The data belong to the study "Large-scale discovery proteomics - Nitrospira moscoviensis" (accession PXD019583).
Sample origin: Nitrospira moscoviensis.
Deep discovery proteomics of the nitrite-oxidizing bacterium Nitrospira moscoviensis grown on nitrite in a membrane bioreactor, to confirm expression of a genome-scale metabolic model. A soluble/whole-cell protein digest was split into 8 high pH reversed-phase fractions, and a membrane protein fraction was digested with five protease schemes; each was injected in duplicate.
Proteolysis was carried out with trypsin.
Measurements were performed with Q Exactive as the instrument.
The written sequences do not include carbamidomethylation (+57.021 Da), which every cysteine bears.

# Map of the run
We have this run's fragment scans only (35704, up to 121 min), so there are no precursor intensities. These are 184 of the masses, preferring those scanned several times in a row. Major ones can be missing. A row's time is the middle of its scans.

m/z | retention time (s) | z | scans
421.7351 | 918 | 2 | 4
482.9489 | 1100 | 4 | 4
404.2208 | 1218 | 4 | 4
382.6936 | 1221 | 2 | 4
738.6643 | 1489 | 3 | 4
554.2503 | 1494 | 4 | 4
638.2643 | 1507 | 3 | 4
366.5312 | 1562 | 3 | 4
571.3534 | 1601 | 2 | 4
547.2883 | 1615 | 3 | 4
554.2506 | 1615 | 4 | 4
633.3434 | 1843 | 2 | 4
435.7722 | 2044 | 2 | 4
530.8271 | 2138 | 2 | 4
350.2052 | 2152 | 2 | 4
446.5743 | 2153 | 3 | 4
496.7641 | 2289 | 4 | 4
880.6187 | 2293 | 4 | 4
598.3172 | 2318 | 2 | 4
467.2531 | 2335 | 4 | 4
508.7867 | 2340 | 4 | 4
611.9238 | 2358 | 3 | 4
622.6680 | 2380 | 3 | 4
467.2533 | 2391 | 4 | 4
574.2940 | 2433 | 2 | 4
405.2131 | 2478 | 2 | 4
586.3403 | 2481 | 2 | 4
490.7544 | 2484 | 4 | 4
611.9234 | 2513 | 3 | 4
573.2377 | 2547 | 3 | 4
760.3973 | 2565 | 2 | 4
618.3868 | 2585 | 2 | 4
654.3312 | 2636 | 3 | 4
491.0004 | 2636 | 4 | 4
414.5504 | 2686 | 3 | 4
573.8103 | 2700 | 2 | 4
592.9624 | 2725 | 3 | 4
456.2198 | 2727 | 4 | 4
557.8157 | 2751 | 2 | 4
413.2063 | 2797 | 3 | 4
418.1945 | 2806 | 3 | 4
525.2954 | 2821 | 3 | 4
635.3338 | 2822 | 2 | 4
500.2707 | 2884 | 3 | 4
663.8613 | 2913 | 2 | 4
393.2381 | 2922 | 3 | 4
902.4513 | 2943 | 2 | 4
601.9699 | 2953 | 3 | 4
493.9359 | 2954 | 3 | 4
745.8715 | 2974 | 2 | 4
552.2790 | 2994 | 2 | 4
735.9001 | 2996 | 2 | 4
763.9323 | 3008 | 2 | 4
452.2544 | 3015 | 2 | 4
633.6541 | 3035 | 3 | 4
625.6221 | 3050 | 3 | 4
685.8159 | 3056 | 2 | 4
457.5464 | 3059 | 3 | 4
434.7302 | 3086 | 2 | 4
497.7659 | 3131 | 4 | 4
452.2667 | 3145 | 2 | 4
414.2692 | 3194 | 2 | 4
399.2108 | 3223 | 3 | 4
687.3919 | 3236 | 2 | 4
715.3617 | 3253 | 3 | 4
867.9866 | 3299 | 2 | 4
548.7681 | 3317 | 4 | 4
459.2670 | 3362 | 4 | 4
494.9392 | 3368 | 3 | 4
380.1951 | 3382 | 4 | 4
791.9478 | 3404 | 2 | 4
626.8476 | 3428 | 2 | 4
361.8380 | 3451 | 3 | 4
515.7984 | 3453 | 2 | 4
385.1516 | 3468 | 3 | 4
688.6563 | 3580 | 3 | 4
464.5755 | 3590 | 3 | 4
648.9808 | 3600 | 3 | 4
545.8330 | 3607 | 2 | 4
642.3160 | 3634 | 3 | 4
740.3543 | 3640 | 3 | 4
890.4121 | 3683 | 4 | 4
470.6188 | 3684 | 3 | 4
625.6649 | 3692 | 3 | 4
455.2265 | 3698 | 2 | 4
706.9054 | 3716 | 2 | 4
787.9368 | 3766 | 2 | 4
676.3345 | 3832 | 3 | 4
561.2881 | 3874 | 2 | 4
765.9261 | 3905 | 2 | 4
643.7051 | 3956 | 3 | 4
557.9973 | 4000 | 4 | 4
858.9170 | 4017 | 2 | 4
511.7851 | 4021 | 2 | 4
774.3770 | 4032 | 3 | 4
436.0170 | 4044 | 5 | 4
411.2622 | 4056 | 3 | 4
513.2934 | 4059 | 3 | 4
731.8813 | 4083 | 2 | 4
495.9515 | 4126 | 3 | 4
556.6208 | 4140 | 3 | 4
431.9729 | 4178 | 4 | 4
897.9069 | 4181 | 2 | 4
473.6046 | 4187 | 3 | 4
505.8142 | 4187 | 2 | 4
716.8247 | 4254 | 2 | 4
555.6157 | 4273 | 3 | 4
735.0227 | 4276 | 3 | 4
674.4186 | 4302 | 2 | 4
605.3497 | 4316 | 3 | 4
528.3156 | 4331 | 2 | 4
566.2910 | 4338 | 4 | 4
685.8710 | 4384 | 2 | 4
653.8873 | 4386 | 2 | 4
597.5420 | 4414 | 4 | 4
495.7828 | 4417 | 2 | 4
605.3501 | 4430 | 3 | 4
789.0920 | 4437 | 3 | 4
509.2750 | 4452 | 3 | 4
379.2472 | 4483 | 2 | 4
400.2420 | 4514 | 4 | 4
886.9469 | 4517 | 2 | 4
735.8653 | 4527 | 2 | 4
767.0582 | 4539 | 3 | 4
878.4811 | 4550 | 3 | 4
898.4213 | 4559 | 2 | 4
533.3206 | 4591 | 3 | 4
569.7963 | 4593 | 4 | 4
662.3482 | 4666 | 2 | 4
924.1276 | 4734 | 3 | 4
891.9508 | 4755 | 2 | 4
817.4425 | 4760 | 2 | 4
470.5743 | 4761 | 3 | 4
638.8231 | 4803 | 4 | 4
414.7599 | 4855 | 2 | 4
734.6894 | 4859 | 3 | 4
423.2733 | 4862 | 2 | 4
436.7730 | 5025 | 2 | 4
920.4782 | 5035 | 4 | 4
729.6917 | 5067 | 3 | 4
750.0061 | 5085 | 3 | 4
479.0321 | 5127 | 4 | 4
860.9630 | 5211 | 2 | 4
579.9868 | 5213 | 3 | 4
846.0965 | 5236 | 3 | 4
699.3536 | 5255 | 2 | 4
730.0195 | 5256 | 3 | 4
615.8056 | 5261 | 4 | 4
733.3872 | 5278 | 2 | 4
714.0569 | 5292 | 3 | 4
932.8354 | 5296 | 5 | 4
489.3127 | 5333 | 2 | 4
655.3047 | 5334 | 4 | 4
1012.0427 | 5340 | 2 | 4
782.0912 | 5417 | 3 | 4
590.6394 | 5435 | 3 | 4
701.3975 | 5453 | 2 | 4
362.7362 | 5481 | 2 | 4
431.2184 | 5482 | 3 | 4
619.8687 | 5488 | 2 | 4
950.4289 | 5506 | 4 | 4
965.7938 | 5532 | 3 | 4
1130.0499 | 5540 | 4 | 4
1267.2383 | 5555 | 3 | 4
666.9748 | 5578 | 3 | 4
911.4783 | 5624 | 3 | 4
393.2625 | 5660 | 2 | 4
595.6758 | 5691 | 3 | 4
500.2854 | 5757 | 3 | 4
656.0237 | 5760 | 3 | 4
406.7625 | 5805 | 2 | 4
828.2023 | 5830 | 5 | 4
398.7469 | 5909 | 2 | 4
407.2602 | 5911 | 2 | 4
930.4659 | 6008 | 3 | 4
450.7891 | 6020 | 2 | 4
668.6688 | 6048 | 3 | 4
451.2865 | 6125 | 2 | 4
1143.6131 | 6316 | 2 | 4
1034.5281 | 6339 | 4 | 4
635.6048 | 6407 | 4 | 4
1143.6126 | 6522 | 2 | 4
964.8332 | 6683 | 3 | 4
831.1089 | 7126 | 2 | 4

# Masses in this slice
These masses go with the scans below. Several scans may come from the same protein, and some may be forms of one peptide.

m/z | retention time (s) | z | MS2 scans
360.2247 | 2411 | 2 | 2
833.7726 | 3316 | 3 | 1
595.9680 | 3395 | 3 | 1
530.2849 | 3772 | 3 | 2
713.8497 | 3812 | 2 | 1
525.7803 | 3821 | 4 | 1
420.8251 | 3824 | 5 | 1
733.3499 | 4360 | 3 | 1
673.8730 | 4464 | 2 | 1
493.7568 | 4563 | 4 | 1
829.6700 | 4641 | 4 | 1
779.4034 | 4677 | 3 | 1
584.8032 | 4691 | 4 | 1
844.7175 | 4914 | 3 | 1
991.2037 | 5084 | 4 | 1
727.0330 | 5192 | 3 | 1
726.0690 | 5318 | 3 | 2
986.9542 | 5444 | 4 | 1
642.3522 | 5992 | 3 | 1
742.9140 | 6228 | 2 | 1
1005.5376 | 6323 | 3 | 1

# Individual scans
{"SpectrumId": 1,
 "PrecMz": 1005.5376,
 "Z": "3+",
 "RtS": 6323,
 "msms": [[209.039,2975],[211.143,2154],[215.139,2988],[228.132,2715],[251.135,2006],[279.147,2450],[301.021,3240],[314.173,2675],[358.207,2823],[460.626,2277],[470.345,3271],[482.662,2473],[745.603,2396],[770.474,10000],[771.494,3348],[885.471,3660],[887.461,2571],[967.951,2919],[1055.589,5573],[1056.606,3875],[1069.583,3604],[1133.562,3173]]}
Assignments: 770.47 [y7] | 1055.59 [y10 +GDL] | 885.47 [b8] | 358.21 [y3-H2O] | 314.17 [int ELA]
Likeliest peptide: KCGLIELAEGGTLLFDEIGDLPLALQTK 0.60; else something else 0.40

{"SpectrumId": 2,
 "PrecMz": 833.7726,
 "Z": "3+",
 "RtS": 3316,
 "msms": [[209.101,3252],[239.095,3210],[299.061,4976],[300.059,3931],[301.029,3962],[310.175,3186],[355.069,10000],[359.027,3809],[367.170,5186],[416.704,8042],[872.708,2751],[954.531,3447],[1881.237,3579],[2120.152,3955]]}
Assignments: 310.18 [y2 +YK] | 209.10 [b2 +HA] | 367.17 [b8 2+] | 416.70 [b9 2+ +V]
Likeliest peptide: HASTHAAGVVISEGPLTDHVPLYK 0.60; else something else 0.40

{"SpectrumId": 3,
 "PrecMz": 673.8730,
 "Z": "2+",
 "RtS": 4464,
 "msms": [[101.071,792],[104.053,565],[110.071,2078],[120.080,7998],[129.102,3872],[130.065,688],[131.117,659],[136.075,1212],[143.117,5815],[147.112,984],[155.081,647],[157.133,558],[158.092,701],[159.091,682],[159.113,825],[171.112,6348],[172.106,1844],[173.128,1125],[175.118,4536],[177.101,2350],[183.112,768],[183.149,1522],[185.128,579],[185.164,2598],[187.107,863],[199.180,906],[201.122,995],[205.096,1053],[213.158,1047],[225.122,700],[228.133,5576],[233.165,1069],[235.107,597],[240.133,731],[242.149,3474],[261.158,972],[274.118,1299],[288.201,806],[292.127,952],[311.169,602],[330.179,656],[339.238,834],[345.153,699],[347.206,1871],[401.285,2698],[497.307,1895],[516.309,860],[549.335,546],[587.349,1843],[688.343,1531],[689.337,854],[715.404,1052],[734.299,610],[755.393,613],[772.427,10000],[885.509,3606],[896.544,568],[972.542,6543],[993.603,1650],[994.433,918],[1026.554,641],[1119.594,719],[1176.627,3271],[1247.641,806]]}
Assignments: 175.12 [y1 +R] | 288.20 [y2 +L] | 401.29 [y3 +I] | 516.31 [y4 +D] | 587.35 [y5 +A] | 715.40 [y6 +Q] | 772.43 [y7 +G] | 885.51 [y8 +L] | 972.54 [y9 +S] | 1176.63 [y11 +GF] | 171.11 [b2 +VA] | 228.13 [b3 +G] | 158.09 [y1-NH3] | 143.12 [a2] | 173.13 [int SL-CO] | 177.10 [int GF-CO] | 183.11 [int SL-H2O] | 201.12 [int SL] | 205.10 [int GF] | 235.11 [int FS] | 274.12 [int GFS-H2O] | 292.13 [int GFS] | 101.07 [Imm-Q] | 120.08 [Imm-F]
Likeliest peptide: VAGFSLGQADILR 0.99

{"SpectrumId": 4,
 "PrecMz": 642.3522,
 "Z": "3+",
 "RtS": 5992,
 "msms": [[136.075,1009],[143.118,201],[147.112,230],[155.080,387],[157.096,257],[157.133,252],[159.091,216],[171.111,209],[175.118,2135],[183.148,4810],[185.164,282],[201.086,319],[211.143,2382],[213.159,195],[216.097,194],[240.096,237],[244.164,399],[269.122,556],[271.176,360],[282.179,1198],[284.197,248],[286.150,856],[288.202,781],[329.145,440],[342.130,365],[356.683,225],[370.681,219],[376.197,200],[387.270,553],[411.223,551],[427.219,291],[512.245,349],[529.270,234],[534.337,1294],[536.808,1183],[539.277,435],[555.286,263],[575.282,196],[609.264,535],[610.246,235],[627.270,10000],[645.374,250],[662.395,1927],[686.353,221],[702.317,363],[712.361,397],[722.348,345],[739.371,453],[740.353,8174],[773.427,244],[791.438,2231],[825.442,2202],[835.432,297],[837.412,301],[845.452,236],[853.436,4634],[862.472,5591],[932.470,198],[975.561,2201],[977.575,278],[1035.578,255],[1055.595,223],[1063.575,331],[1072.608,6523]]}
Assignments: 175.12 [y1 +R] | 288.20 [y2 +L] | 387.27 [y3 +V] | 534.34 [y4 +F] | 662.40 [y5 +Q] | 791.44 [y6 +E] | 862.47 [y7 +A] | 975.56 [y8 +L] | 1072.61 [y9 +P] | 536.81 [y9 2+] | 286.15 [b2 +ER] | 512.25 [b4 +PE] | 627.27 [b5 +D] | 740.35 [b6 +I] | 370.68 [b6 2+] | 853.44 [b7 +I] | 427.22 [b7 2+] | 1063.58 [b9 +PL] | 271.18 [y2-NH3] | 645.37 [y5-NH3] | 773.43 [y6-H2O] | 845.45 [y7-NH3] | 269.12 [b2-NH3] | 609.26 [b5-H2O] | 610.25 [b5-NH3] | 722.35 [b6-H2O] | 835.43 [b7-H2O] | 932.47 [b8-H2O] | 712.36 [a6] | 825.44 [a7] | 1035.58 [a9] | 183.15 [int IP-CO] | 185.16 [int VL-CO] | 201.09 [int AE] | 211.14 [int IP] | 213.16 [int VL] | 282.18 [int PLA] | 329.15 [int AEQ] | 342.13 [int PED] | 411.22 [int PLAE] | 539.28 [int PLAEQ]
Likeliest peptide: ERPEDIIPLAEQFVLR 0.99

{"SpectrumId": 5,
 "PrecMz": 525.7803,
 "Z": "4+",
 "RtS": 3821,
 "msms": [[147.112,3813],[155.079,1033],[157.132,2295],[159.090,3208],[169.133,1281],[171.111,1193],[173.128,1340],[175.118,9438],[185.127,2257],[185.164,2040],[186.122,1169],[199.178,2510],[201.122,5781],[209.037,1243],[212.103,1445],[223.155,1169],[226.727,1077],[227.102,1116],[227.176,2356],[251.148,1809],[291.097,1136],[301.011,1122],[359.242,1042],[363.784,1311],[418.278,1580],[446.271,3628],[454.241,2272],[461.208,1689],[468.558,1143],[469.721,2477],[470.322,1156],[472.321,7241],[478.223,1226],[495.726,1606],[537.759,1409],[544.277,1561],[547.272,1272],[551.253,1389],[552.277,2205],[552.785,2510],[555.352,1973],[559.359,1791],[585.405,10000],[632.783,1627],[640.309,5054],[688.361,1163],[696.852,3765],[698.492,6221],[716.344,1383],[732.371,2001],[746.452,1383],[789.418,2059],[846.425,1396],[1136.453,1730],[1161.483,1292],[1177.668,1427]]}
Assignments: 175.12 [y1 +R] | 359.24 [y3 +LA] | 472.32 [y4 +L] | 585.41 [y5 +I] | 698.49 [y6 +L] | 418.28 [y7 2+ +H] | 469.72 [b9 2+] | 551.25 [b10 2+ +Y] | 632.78 [b11 2+ +Y] | 227.10 [b2-NH3] | 461.21 [b9-NH3 2+]
Likeliest peptide: KDSGLAHNDYYHLILLAR isolated at M+1 0.90

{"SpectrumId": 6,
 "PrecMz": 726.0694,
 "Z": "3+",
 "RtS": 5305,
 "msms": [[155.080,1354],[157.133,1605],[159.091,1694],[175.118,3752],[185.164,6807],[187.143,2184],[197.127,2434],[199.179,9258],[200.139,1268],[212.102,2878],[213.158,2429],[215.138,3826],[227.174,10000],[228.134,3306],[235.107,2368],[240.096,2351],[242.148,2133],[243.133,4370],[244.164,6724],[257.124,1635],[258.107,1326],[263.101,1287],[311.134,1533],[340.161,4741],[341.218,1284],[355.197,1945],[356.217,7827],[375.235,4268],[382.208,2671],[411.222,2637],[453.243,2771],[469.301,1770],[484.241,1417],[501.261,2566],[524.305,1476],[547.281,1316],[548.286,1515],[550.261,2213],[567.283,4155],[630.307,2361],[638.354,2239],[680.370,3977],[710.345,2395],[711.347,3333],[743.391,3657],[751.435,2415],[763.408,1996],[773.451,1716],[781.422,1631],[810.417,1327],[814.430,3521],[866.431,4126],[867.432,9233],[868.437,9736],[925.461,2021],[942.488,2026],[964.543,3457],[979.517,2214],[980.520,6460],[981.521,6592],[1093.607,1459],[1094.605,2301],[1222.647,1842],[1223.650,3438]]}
Assignments: 244.16 [y2 +PK] | 501.26 [y4 +QE] | 630.31 [y5 +E] | 743.39 [y6 +L] | 814.43 [y7 +A] | 942.49 [y8 +Q] | 213.16 [b2 +LV] | 355.20 [y3-H2O] | 484.24 [y4-NH3] | 925.46 [y8-NH3] | 185.16 [a2]
Likeliest peptide: LVPNQLNITLQQALEQEPK 0.90

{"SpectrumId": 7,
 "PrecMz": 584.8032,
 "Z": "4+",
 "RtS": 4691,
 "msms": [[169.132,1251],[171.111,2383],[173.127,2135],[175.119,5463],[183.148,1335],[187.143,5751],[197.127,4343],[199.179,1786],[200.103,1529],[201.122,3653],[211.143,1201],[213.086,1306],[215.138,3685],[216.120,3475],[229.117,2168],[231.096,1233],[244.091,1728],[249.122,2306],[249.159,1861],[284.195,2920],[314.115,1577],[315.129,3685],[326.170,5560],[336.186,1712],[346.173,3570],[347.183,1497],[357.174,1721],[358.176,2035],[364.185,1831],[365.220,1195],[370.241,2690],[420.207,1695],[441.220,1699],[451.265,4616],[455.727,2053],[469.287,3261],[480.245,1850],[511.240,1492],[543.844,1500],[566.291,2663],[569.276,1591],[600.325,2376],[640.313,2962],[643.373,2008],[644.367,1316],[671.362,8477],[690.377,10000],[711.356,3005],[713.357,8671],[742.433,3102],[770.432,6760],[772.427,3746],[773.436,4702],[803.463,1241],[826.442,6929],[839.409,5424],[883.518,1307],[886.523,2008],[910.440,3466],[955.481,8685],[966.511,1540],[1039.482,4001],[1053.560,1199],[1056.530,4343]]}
Assignments: 175.12 [y1 +R] | 441.22 [y3 +HE] | 569.28 [y4 +Q] | 640.31 [y5 +A] | 711.36 [y6 +A] | 839.41 [y8 +GA] | 420.21 [y8 2+] | 910.44 [y9 +A] | 455.73 [y9 2+] | 1039.48 [y10 +E] | 469.29 [b4] | 600.33 [b5 +M] | 671.36 [b6 +A] | 336.19 [b6 2+] | 770.43 [b7 +V] | 883.52 [b8 +L] | 511.24 [y10-H2O 2+] | 643.37 [a6] | 742.43 [a7] | 200.10 [int AGA] | 284.20 [int AVL] | 315.13 [int DQA] | 357.17 [int LDQ]
Likeliest peptide: RAQLMAVLDQAVEAGAAAQHER isolated at M+1 0.99

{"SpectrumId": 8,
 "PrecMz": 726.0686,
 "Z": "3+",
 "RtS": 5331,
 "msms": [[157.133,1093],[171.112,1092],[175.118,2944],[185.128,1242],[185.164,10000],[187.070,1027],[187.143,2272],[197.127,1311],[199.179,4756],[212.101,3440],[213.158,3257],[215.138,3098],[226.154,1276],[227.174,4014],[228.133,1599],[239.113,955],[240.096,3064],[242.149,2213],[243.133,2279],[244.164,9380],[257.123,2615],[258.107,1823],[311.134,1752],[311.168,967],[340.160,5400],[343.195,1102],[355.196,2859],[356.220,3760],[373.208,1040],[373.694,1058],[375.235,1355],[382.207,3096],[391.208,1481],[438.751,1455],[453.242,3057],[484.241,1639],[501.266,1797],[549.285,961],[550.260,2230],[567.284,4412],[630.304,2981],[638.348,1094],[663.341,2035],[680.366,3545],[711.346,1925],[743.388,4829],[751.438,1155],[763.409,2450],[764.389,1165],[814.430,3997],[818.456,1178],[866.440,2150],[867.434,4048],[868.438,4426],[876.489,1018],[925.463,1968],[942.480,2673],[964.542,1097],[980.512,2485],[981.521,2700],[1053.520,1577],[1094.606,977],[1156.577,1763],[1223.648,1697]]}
Same precursor as scan 6 and at about the same time. Shared peaks include scan 6's b2, y2, y4, y5, y6, y7 and y8.
Assignments: 244.16 [y2 +PK] | 373.21 [y3 +E] | 501.27 [y4 +Q] | 630.30 [y5 +E] | 743.39 [y6 +L] | 814.43 [y7 +A] | 942.48 [y8 +Q] | 213.16 [b2 +LV] | 226.15 [y2-H2O] | 355.20 [y3-H2O] | 484.24 [y4-NH3] | 925.46 [y8-NH3] | 1053.52 [y9-NH3] | 185.16 [a2] | 311.17 [int VPN] | 340.16 [int PNQ] | 343.20 [int TLQ] | 453.24 [int PNQL] | 567.28 [int PNQLN] | 680.37 [int PNQLNI]
Likeliest peptide: LVPNQLNITLQQALEQEPK 0.90

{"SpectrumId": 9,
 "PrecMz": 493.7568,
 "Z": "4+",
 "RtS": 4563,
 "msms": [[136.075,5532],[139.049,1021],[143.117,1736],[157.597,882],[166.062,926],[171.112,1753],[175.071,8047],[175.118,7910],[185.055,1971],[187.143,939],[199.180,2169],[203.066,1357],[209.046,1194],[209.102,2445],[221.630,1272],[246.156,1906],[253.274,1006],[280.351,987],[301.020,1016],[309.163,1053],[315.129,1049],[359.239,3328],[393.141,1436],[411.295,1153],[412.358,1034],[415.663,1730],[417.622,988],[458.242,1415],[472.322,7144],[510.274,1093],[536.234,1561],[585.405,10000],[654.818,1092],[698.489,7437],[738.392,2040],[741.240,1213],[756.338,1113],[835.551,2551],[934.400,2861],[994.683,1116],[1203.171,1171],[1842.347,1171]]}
Assignments: 175.12 [y1 +R] | 246.16 [y2 +A] | 359.24 [y3 +L] | 472.32 [y4 +L] | 585.41 [y5 +I] | 698.49 [y6 +L] | 835.55 [y7 +H] | 203.07 [b2 +DS] | 185.06 [b2-H2O] | 175.07 [a2] | 143.12 [int GL-CO] | 171.11 [int GL] | 209.10 [int AH] | 393.14 [int NDY] | 411.30 [int ILLA] | 136.08 [Imm-Y]
Likeliest peptide: DSGLAHNDYYHLILLAR isolated at M+1 0.98

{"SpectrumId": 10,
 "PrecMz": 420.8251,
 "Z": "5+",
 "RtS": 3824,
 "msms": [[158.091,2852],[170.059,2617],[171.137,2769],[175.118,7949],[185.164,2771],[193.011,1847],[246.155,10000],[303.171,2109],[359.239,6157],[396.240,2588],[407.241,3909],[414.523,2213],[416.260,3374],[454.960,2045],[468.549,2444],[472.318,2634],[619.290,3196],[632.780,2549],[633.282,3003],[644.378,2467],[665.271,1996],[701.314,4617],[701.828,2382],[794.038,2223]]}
Assignments: 175.12 [y1 +R] | 246.16 [y2 +A] | 359.24 [y3 +L] | 472.32 [y4 +L] | 632.78 [b11 2+] | 701.31 [b12 2+ +H] | 158.09 [y1-NH3] | 633.28 [b11 2+ isotope]
Likeliest peptide: KDSGLAHNDYYHLILLAR isolated at M+1 0.90

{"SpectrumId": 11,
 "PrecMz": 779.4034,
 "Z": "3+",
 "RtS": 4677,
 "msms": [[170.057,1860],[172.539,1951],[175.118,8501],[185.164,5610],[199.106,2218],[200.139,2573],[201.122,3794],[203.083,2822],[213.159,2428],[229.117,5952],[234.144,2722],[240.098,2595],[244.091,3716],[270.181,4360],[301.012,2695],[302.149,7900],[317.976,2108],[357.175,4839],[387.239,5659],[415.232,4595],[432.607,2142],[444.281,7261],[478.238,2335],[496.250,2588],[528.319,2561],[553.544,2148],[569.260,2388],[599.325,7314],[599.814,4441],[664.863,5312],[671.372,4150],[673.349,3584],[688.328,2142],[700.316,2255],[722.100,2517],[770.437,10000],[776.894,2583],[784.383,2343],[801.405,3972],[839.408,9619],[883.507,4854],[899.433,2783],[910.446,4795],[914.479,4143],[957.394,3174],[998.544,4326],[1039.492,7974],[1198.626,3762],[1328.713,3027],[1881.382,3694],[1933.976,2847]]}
Assignments: 175.12 [y1 +R] | 839.41 [y8] | 910.45 [y9 +A] | 1039.49 [y10 +E] | 671.37 [b6] | 770.44 [b7 +V] | 883.51 [b8 +L] | 998.54 [b9 +D] | 599.33 [b11 2+ +QA] | 357.18 [int LDQ]
Likeliest peptide: RAQLMAVLDQAVEAGAAAQHER isolated at M+1 0.85; else RAQLMAVLDQ[Deamidated]AVEAGAAAQHER 0.05

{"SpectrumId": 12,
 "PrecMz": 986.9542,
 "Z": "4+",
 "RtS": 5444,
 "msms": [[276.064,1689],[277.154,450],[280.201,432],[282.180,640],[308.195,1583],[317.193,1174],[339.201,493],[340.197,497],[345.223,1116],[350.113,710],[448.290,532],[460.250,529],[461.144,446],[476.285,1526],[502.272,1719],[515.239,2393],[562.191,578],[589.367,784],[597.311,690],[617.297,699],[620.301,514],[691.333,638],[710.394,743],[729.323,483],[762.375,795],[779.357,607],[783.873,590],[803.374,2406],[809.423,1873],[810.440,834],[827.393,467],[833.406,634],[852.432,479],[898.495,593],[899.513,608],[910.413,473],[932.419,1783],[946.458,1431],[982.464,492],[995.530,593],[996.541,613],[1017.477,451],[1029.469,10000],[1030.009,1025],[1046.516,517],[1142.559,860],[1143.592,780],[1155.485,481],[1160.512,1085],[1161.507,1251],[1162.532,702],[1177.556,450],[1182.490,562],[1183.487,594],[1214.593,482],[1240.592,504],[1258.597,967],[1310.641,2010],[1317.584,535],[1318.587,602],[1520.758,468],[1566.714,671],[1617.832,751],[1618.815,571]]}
Assignments: 502.27 [y4] | 617.30 [y5 +D] | 803.37 [y6 +W] | 932.42 [y7 +E] | 1029.47 [y8 +P] | 515.24 [y8 2+] | 1142.56 [y9 +I] | 1310.64 [y11 +PA] | 1617.83 [y14 +PPL] | 809.42 [y14 2+] | 276.06 [b2 +DC] | 461.14 [b4 +GQ] | 562.19 [b5 +T] | 1317.58 [b26 2+] | 1155.49 [b23-NH3 2+] | 282.18 [int LPA] | 308.20 [int PPL] | 476.29 [int PPLPA] | 589.37 [int PPLPAI]
Likeliest peptide: DCGQTSIFGDAMAGHETPAHAATPPLPAIPEWDQAQR isolated at M+1 0.90

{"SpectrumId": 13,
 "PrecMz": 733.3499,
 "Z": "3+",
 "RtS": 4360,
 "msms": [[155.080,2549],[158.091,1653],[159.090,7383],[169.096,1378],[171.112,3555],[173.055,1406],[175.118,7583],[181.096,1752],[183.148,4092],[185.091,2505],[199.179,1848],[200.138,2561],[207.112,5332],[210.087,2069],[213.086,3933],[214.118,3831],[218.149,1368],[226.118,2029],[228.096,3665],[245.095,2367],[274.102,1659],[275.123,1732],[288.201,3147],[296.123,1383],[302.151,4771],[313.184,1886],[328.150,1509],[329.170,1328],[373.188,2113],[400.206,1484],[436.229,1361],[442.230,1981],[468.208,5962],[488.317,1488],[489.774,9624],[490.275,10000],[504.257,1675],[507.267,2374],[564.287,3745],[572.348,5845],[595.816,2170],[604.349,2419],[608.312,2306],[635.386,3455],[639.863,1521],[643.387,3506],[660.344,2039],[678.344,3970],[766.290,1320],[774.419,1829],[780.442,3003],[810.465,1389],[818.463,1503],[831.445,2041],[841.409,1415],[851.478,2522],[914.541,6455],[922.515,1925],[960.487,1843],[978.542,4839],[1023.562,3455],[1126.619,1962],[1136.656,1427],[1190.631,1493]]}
Assignments: 175.12 [y1 +R] | 288.20 [y2 +L] | 171.11 [b2 +AV] | 302.15 [b3 +M] | 158.09 [y1-NH3]
Likeliest peptide: AVMFCGGTALETSHFPSDLR isolated at M+2 0.40; else M[Oxidation]AAGWWNGRGDPAVRGHWR isolated at M+2 0.15; else something else 0.45

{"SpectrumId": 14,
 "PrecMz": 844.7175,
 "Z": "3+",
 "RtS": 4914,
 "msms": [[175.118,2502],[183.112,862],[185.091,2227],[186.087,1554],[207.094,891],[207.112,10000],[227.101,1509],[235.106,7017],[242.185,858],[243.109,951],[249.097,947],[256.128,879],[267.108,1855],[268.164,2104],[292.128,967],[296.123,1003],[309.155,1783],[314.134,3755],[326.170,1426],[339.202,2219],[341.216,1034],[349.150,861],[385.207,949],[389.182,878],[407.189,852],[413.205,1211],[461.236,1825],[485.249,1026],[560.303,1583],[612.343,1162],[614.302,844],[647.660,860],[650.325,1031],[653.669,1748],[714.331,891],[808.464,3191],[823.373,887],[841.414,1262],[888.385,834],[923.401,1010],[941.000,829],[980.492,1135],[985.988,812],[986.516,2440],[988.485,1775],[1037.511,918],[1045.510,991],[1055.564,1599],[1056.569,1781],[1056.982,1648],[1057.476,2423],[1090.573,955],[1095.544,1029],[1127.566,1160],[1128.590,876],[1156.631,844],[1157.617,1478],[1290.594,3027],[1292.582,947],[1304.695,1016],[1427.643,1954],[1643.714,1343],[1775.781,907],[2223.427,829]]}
Assignments: 175.12 [y1 +R] | 485.25 [y3 +FY] | 841.41 [y7] | 988.49 [y8 +F] | 1290.59 [y11 +GNM] | 1427.64 [y12 +H] | 714.33 [y12 2+] | 1643.71 [y14 +TD] | 923.40 [y16 2+ +AM] | 1056.98 [y19 2+ +PAV] | 235.11 [b2 +AY] | 292.13 [b3 +G] | 207.11 [a2] | 268.16 [int PAV] | 339.20 [int PAVA] | 349.15 [int YGQ] | 1057.48 [y19 2+ isotope]
Likeliest peptide: AYGQPAVAMTDHGNMFGAVEFYR 0.99

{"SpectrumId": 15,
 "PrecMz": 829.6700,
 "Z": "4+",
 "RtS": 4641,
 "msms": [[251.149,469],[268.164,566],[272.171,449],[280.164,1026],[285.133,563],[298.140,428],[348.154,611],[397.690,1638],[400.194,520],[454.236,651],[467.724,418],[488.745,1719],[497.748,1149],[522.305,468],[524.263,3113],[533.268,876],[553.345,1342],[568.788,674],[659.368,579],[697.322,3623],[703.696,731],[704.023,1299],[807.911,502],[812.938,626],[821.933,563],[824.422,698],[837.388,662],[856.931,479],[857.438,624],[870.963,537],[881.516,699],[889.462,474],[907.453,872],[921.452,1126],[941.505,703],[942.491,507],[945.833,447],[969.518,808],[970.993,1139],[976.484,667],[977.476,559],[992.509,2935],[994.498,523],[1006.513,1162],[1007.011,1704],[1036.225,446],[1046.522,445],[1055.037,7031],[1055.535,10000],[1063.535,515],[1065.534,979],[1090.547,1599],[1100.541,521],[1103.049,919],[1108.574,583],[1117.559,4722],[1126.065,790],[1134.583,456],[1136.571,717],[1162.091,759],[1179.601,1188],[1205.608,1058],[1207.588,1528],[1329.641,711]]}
Assignments: 522.31 [y4] | 659.37 [y5 +H] | 889.46 [y7 +MV] | 1117.56 [y9 +PM] | 1329.64 [y11 +PD] | 856.93 [y14 2+ +VQR] | 921.45 [y15 2+ +E] | 970.99 [y16 2+ +V] | 1006.51 [y17 2+ +A] | 1055.04 [y18 2+ +P] | 703.70 [y18 3+] | 1090.55 [y19 2+ +A] | 1126.07 [y20 2+ +A] | 400.19 [b4] | 697.32 [b7 +PAE] | 397.69 [b8 2+ +P] | 907.45 [b9 +L] | 454.24 [b9 2+] | 994.50 [b10 +S] | 497.75 [b10 2+] | 1065.53 [b11 +A] | 533.27 [b11 2+] | 1136.57 [b12 +A] | 568.79 [b12 2+] | 1207.59 [b13 +A] | 1100.54 [y9-NH3] | 1046.52 [y18-NH3 2+] | 976.48 [b10-H2O] | 977.48 [b10-NH3] | 488.75 [b10-H2O 2+] | 524.26 [b11-H2O 2+] | 1205.61 [b24-NH3 2+] | 1108.57 [a12] | 1179.60 [a13] | 251.15 [int HL] | 268.16 [int PAV] | 298.14 [int PAE] | 857.44 [y14 2+ isotope] | 1007.01 [y17 2+ isotope] | 1055.54 [y18 2+ isotope]
Likeliest peptide: DAGRPAEPLSAAAPAVEVQRPDPMMVHLSFR 0.99

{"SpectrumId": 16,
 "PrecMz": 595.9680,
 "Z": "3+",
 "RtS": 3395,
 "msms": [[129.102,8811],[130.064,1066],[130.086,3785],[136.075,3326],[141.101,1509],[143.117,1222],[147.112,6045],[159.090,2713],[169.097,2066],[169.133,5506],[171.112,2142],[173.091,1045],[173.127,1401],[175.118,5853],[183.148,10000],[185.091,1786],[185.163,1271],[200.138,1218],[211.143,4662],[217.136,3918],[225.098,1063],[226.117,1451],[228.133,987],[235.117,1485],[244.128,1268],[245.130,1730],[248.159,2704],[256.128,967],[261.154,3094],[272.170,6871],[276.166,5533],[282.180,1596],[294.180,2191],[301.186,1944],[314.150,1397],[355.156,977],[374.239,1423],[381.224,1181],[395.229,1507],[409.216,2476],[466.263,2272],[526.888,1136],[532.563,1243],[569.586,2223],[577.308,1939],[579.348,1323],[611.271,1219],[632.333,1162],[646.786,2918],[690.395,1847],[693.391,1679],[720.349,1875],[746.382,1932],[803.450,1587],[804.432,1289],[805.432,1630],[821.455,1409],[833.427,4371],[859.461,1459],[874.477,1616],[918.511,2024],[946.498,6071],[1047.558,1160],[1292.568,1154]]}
Assignments: 147.11 [y1 +K] | 261.15 [y2 +N] | 374.24 [y3 +L] | 611.27 [y10 2+] | 1292.57 [y11 +A] | 646.79 [y11 2+] | 171.11 [b2 +LG] | 129.10 [y1-H2O] | 130.09 [y1-NH3] | 244.13 [y2-NH3] | 143.12 [a2] | 136.08 [Imm-Y]
Likeliest peptide: LGIPLAGTNDCHYLNK 0.90

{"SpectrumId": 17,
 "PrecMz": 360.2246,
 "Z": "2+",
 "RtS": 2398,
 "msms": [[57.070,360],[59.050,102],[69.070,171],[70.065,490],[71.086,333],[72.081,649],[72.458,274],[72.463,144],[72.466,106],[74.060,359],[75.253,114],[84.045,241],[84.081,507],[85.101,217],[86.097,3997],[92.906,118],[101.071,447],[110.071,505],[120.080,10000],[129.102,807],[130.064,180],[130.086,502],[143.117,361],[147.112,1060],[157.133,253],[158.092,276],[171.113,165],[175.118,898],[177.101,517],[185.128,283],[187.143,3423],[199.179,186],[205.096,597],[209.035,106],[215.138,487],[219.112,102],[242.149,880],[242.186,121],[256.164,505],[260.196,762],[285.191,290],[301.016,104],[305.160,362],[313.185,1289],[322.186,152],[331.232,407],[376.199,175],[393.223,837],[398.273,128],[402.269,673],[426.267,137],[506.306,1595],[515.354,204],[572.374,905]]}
Assignments: 147.11 [y1 +K] | 260.20 [y2 +I] | 331.23 [y3 +A] | 402.27 [y4 +A] | 515.35 [y5 +L] | 572.37 [y6 +G] | 205.10 [b2 +FG] | 129.10 [y1-H2O] | 130.09 [y1-NH3] | 242.19 [y2-H2O] | 177.10 [a2] | 143.12 [int GL-CO] | 157.13 [int LA-CO] | 171.11 [int GL] | 185.13 [int LA] | 242.15 [int GLA] | 256.16 [int LAA] | 313.19 [int GLAA] | 84.08 [Imm-K-NH3] | 86.10 [Imm-L/I] | 120.08 [Imm-F]
Likeliest peptide: FGLAAIK 0.99

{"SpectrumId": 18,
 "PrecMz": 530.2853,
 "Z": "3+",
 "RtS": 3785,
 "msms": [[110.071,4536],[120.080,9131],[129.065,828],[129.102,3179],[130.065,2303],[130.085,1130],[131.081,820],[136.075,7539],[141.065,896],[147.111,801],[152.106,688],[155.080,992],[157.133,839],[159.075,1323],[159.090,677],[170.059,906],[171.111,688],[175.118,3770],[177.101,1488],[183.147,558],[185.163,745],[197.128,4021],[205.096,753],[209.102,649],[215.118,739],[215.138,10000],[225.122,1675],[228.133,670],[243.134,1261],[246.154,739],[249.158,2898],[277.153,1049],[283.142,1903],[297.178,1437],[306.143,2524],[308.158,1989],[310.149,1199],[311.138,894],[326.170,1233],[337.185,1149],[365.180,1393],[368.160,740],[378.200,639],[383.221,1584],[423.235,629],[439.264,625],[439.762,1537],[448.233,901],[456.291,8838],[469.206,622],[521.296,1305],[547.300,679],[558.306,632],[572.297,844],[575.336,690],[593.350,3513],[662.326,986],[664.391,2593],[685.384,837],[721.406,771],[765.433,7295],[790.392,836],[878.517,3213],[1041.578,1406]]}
Assignments: 175.12 [y1 +R] | 246.15 [y2 +A] | 456.29 [y4 +PL] | 593.35 [y5 +H] | 297.18 [y5 2+] | 664.39 [y6 +A] | 765.43 [y7 +T] | 383.22 [y7 2+] | 878.52 [y8 +I] | 439.76 [y8 2+] | 1041.58 [y9 +Y] | 521.30 [y9 2+] | 243.13 [b2 +EL] | 439.26 [y4-NH3] | 225.12 [b2-H2O] | 326.17 [b3-H2O] | 215.14 [a2] | 131.08 [int TG-CO] | 141.07 [int TG-H2O] | 159.08 [int TG] | 177.10 [int GF-CO] | 205.10 [int GF] | 209.10 [int AH] | 249.16 [int YI-CO] | 277.15 [int YI] | 283.14 [int FY-CO] | 306.14 [int TGF] | 310.15 [int TAH] | 311.14 [int FY] | 368.16 [int GFY] | 378.20 [int YIT] | 423.24 [int ITAH] | 469.21 [int TGFY] | 110.07 [Imm-H] | 120.08 [Imm-F] | 136.08 [Imm-Y]
Likeliest peptide: ELTGFYITAHPLAR 0.99

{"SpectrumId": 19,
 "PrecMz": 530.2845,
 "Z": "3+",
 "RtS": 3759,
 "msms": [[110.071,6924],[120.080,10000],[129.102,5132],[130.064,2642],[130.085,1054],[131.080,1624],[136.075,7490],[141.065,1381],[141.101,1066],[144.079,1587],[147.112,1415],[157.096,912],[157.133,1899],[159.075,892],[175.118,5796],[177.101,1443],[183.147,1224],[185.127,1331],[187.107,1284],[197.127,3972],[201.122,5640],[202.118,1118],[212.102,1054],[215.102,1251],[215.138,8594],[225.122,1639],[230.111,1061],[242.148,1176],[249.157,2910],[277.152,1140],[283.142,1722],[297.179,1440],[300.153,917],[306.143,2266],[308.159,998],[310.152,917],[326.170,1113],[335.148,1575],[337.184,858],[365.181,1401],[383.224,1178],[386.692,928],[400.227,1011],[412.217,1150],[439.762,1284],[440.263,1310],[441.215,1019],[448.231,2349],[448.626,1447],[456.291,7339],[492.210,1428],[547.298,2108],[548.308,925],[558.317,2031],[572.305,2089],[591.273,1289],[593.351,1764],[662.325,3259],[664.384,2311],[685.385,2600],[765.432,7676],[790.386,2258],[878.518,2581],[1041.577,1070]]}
Same precursor as scan 18 and at about the same time. Recurring here: that scan's y5, y5 2+, y6, y7, y7 2+, y8, y8 2+ and y9.
Assignments: 175.12 [y1 +R] | 456.29 [y4 +PLA] | 593.35 [y5 +H] | 297.18 [y5 2+] | 664.38 [y6 +A] | 765.43 [y7 +T] | 383.22 [y7 2+] | 878.52 [y8 +I] | 439.76 [y8 2+] | 1041.58 [y9 +Y] | 225.12 [b2-H2O] | 326.17 [b3-H2O] | 215.14 [a2] | 131.08 [int TG-CO] | 141.07 [int TG-H2O] | 157.13 [int LA-CO] | 159.08 [int TG] | 185.13 [int LA] | 249.16 [int YI-CO] | 277.15 [int YI] | 306.14 [int TGF] | 310.15 [int TAH] | 110.07 [Imm-H] | 120.08 [Imm-F] | 136.08 [Imm-Y] | 440.26 [y8 2+ isotope]
Likeliest peptide: ELTGFYITAHPLAR 0.99

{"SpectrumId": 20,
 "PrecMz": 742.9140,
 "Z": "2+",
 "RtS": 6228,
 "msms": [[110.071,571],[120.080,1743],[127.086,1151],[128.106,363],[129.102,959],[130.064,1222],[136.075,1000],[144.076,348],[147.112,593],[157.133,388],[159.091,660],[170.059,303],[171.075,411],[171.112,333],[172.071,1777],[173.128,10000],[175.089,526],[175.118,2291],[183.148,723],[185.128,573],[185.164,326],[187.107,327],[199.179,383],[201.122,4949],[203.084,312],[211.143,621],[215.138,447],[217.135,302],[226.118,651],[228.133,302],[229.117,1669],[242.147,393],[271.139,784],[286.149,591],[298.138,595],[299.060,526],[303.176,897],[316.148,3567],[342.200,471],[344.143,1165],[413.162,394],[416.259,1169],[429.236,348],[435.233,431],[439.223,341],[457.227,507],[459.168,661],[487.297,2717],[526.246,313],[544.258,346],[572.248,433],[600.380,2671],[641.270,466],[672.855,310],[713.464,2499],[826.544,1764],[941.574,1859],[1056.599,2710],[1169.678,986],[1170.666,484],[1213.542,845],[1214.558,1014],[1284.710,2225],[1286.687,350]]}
Assignments: 175.12 [y1 +R] | 303.18 [y2 +Q] | 416.26 [y3 +L] | 487.30 [y4 +A] | 600.38 [y5 +L] | 713.46 [y6 +L] | 826.54 [y7 +L] | 941.57 [y8 +D] | 1056.60 [y9 +D] | 1169.68 [y10 +L] | 1284.71 [y11 +D] | 201.12 [b2 +SI] | 316.15 [b3 +D] | 429.24 [b4 +L] | 544.26 [b5 +D] | 286.15 [y2-NH3] | 298.14 [b3-H2O] | 526.25 [b5-H2O] | 641.27 [b6-H2O] | 173.13 [a2] | 157.13 [int LA-CO] | 185.13 [int LA] | 229.12 [int ID] | 242.15 [int LQ] | 342.20 [int IDL] | 344.14 [int DLD] | 457.23 [int IDLD] | 459.17 [int DLDD]
Likeliest peptide: SIDLDDLLLALQR 0.99

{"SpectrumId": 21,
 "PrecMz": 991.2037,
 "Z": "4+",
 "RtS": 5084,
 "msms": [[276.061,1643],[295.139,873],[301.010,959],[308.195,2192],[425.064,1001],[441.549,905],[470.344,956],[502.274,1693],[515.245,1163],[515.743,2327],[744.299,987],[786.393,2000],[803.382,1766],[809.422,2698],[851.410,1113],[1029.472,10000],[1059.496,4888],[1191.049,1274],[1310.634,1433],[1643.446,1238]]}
Assignments: 502.27 [y4] | 803.38 [y6 +WD] | 1029.47 [y8 +PE] | 515.25 [y8 2+] | 1310.63 [y11 +PAI] | 809.42 [y14 2+ +PPL] | 276.06 [b2 +DC] | 744.30 [b7-H2O] | 308.20 [int PPL] | 515.74 [y8 2+ isotope]
Likeliest peptide: DCGQTSIFGDAM[Oxidation]AGHETPAHAATPPLPAIPEWDQAQR isolated at M+2 0.55; else something else 0.45

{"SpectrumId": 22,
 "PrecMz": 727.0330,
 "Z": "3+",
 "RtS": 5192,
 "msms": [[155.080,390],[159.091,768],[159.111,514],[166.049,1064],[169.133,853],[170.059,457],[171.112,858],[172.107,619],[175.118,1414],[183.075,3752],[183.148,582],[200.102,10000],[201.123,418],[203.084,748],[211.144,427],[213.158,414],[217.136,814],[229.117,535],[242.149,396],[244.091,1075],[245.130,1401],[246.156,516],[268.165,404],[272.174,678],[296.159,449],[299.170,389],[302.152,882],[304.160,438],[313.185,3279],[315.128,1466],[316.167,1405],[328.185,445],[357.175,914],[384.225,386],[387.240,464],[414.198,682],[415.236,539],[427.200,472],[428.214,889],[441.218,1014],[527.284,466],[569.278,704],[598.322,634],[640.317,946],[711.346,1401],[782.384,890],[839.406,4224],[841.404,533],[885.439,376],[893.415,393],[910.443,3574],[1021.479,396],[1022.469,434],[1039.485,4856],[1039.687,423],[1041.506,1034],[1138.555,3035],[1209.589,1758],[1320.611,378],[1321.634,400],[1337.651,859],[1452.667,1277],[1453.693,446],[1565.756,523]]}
Assignments: 175.12 [y1 +R] | 304.16 [y2 +E] | 441.22 [y3 +H] | 569.28 [y4 +Q] | 640.32 [y5 +A] | 711.35 [y6 +A] | 782.38 [y7 +A] | 839.41 [y8 +G] | 910.44 [y9 +A] | 1039.49 [y10 +E] | 1138.56 [y11 +V] | 1209.59 [y12 +A] | 1337.65 [y13 +Q] | 1452.67 [y14 +D] | 1565.76 [y15 +L] | 200.10 [b2 +AQ] | 313.19 [b3 +L] | 893.42 [y9-NH3] | 1021.48 [y10-H2O] | 1022.47 [y10-NH3] | 1320.61 [y13-NH3] | 183.08 [b2-NH3] | 296.16 [b3-NH3] | 427.20 [b4-NH3] | 172.11 [a2] | 171.11 [int AV] | 201.12 [int LD-CO] | 203.08 [int MA] | 213.16 [int VL] | 217.14 [int LM-CO] | 229.12 [int LD] | 242.15 [int QL] | 244.09 [int DQ] | 245.13 [int LM] | 299.17 [int QAV] | 302.15 [int MAV] | 315.13 [int DQA] | 316.17 [int LMA] | 328.19 [int VLD] | 357.18 [int LDQ] | 414.20 [int DQAV] | 415.24 [int LMAV] | 428.21 [int LDQA]
Likeliest peptide: AQLMAVLDQAVEAGAAAQHER 0.99

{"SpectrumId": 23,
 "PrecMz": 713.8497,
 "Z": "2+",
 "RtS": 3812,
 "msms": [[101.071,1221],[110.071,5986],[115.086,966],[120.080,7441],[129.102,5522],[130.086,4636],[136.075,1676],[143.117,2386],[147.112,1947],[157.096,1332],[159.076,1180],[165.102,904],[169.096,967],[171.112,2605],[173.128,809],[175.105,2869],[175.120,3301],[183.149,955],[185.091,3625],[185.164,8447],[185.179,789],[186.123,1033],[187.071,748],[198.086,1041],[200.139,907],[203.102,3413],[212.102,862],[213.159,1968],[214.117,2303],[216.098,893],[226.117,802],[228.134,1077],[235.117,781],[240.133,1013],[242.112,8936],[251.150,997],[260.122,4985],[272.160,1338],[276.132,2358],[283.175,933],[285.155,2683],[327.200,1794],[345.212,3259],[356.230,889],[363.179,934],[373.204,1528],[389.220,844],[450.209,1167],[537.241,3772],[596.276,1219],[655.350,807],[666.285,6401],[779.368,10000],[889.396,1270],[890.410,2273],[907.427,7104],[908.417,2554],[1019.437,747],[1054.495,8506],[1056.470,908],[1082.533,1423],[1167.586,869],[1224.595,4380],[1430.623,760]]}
Assignments: 175.12 [y1 +R] | 363.18 [y3 +GM] | 450.21 [y4 +S] | 537.24 [y5 +S] | 666.29 [y6 +E] | 779.37 [y7 +L] | 907.43 [y8 +Q] | 1054.50 [y9 +F] | 1167.59 [y10 +L] | 1224.60 [y11 +G] | 203.10 [b2 +TT] | 260.12 [b3 +G] | 373.20 [b4 +L] | 890.41 [y8-NH3] | 185.09 [b2-H2O] | 242.11 [b3-H2O] | 175.11 [a2] | 345.21 [a4] | 143.12 [int GL-CO] | 159.08 [int TG] | 171.11 [int GL] | 272.16 [int TGL] | 276.13 [int FQ] | 389.22 [int LFQ] | 101.07 [Imm-Q] | 120.08 [Imm-F]
Likeliest peptide: TTGLFQLESSGMR 0.99

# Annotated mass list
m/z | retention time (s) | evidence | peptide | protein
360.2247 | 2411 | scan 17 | FGLAAIK | dnaE
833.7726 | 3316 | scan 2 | HASTHAAGVVISEGPLTDHVPLYK (uncertain) | dnaE, if the peptide is right
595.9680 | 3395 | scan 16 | LGIPLAGTNDCHYLNK | dnaE
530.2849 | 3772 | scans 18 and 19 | ELTGFYITAHPLAR | dnaE
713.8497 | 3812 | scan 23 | TTGLFQLESSGMR | dnaE
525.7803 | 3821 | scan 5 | KDSGLAHNDYYHLILLAR isolated at M+1 | dnaE
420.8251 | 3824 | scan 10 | KDSGLAHNDYYHLILLAR isolated at M+1 | dnaE
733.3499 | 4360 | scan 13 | AVMFCGGTALETSHFPSDLR isolated at M+2 (only a guess) | atoC, if the peptide is right
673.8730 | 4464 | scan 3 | VAGFSLGQADILR | dnaE
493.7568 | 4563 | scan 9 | DSGLAHNDYYHLILLAR isolated at M+1 | dnaE
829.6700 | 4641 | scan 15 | DAGRPAEPLSAAAPAVEVQRPDPMMVHLSFR | atoC
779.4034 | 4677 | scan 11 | RAQLMAVLDQAVEAGAAAQHER isolated at M+1 | dnaE
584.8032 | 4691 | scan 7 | RAQLMAVLDQAVEAGAAAQHER isolated at M+1 | dnaE
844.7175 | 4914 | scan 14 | AYGQPAVAMTDHGNMFGAVEFYR | dnaE
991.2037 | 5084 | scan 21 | DCGQTSIFGDAM[Oxidation]AGHETPAHAATPPLPAIPEWDQAQR isolated at M+2 (uncertain) | dnaE, if the peptide is right
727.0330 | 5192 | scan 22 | AQLMAVLDQAVEAGAAAQHER | dnaE
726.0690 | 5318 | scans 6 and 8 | LVPNQLNITLQQALEQEPK | dnaE
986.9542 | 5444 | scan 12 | DCGQTSIFGDAMAGHETPAHAATPPLPAIPEWDQAQR isolated at M+1 | dnaE
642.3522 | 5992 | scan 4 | ERPEDIIPLAEQFVLR | atoC
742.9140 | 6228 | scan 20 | SIDLDDLLLALQR | atoC
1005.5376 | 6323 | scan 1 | KCGLIELAEGGTLLFDEIGDLPLALQTK (uncertain) | atoC, if the peptide is right

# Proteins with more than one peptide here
- Scans 3, 5, 6, 7, 8, 9, 10, 11, 12, 14, 16, 17, 18, 19, 22 and 23: 12 peptides of DNA polymerase III subunit alpha (dnaE, A0A0K2GC83). These scans cover residues 32-54, 80-97, 200-215, 466-484, 606-618, 691-703, 826-832, 888-946 and 952-965 of its 1153 residues. Scans 2 and 21 may belong here too.
- Scans 4, 15 and 20: 3 peptides of Sigma-54 dependent transcriptional regulator (atoC, A0A0K2GEN3). These scans cover residues 104-116, 317-332 and 391-421 of its 470 residues. Scans 1 and 13 may belong here too.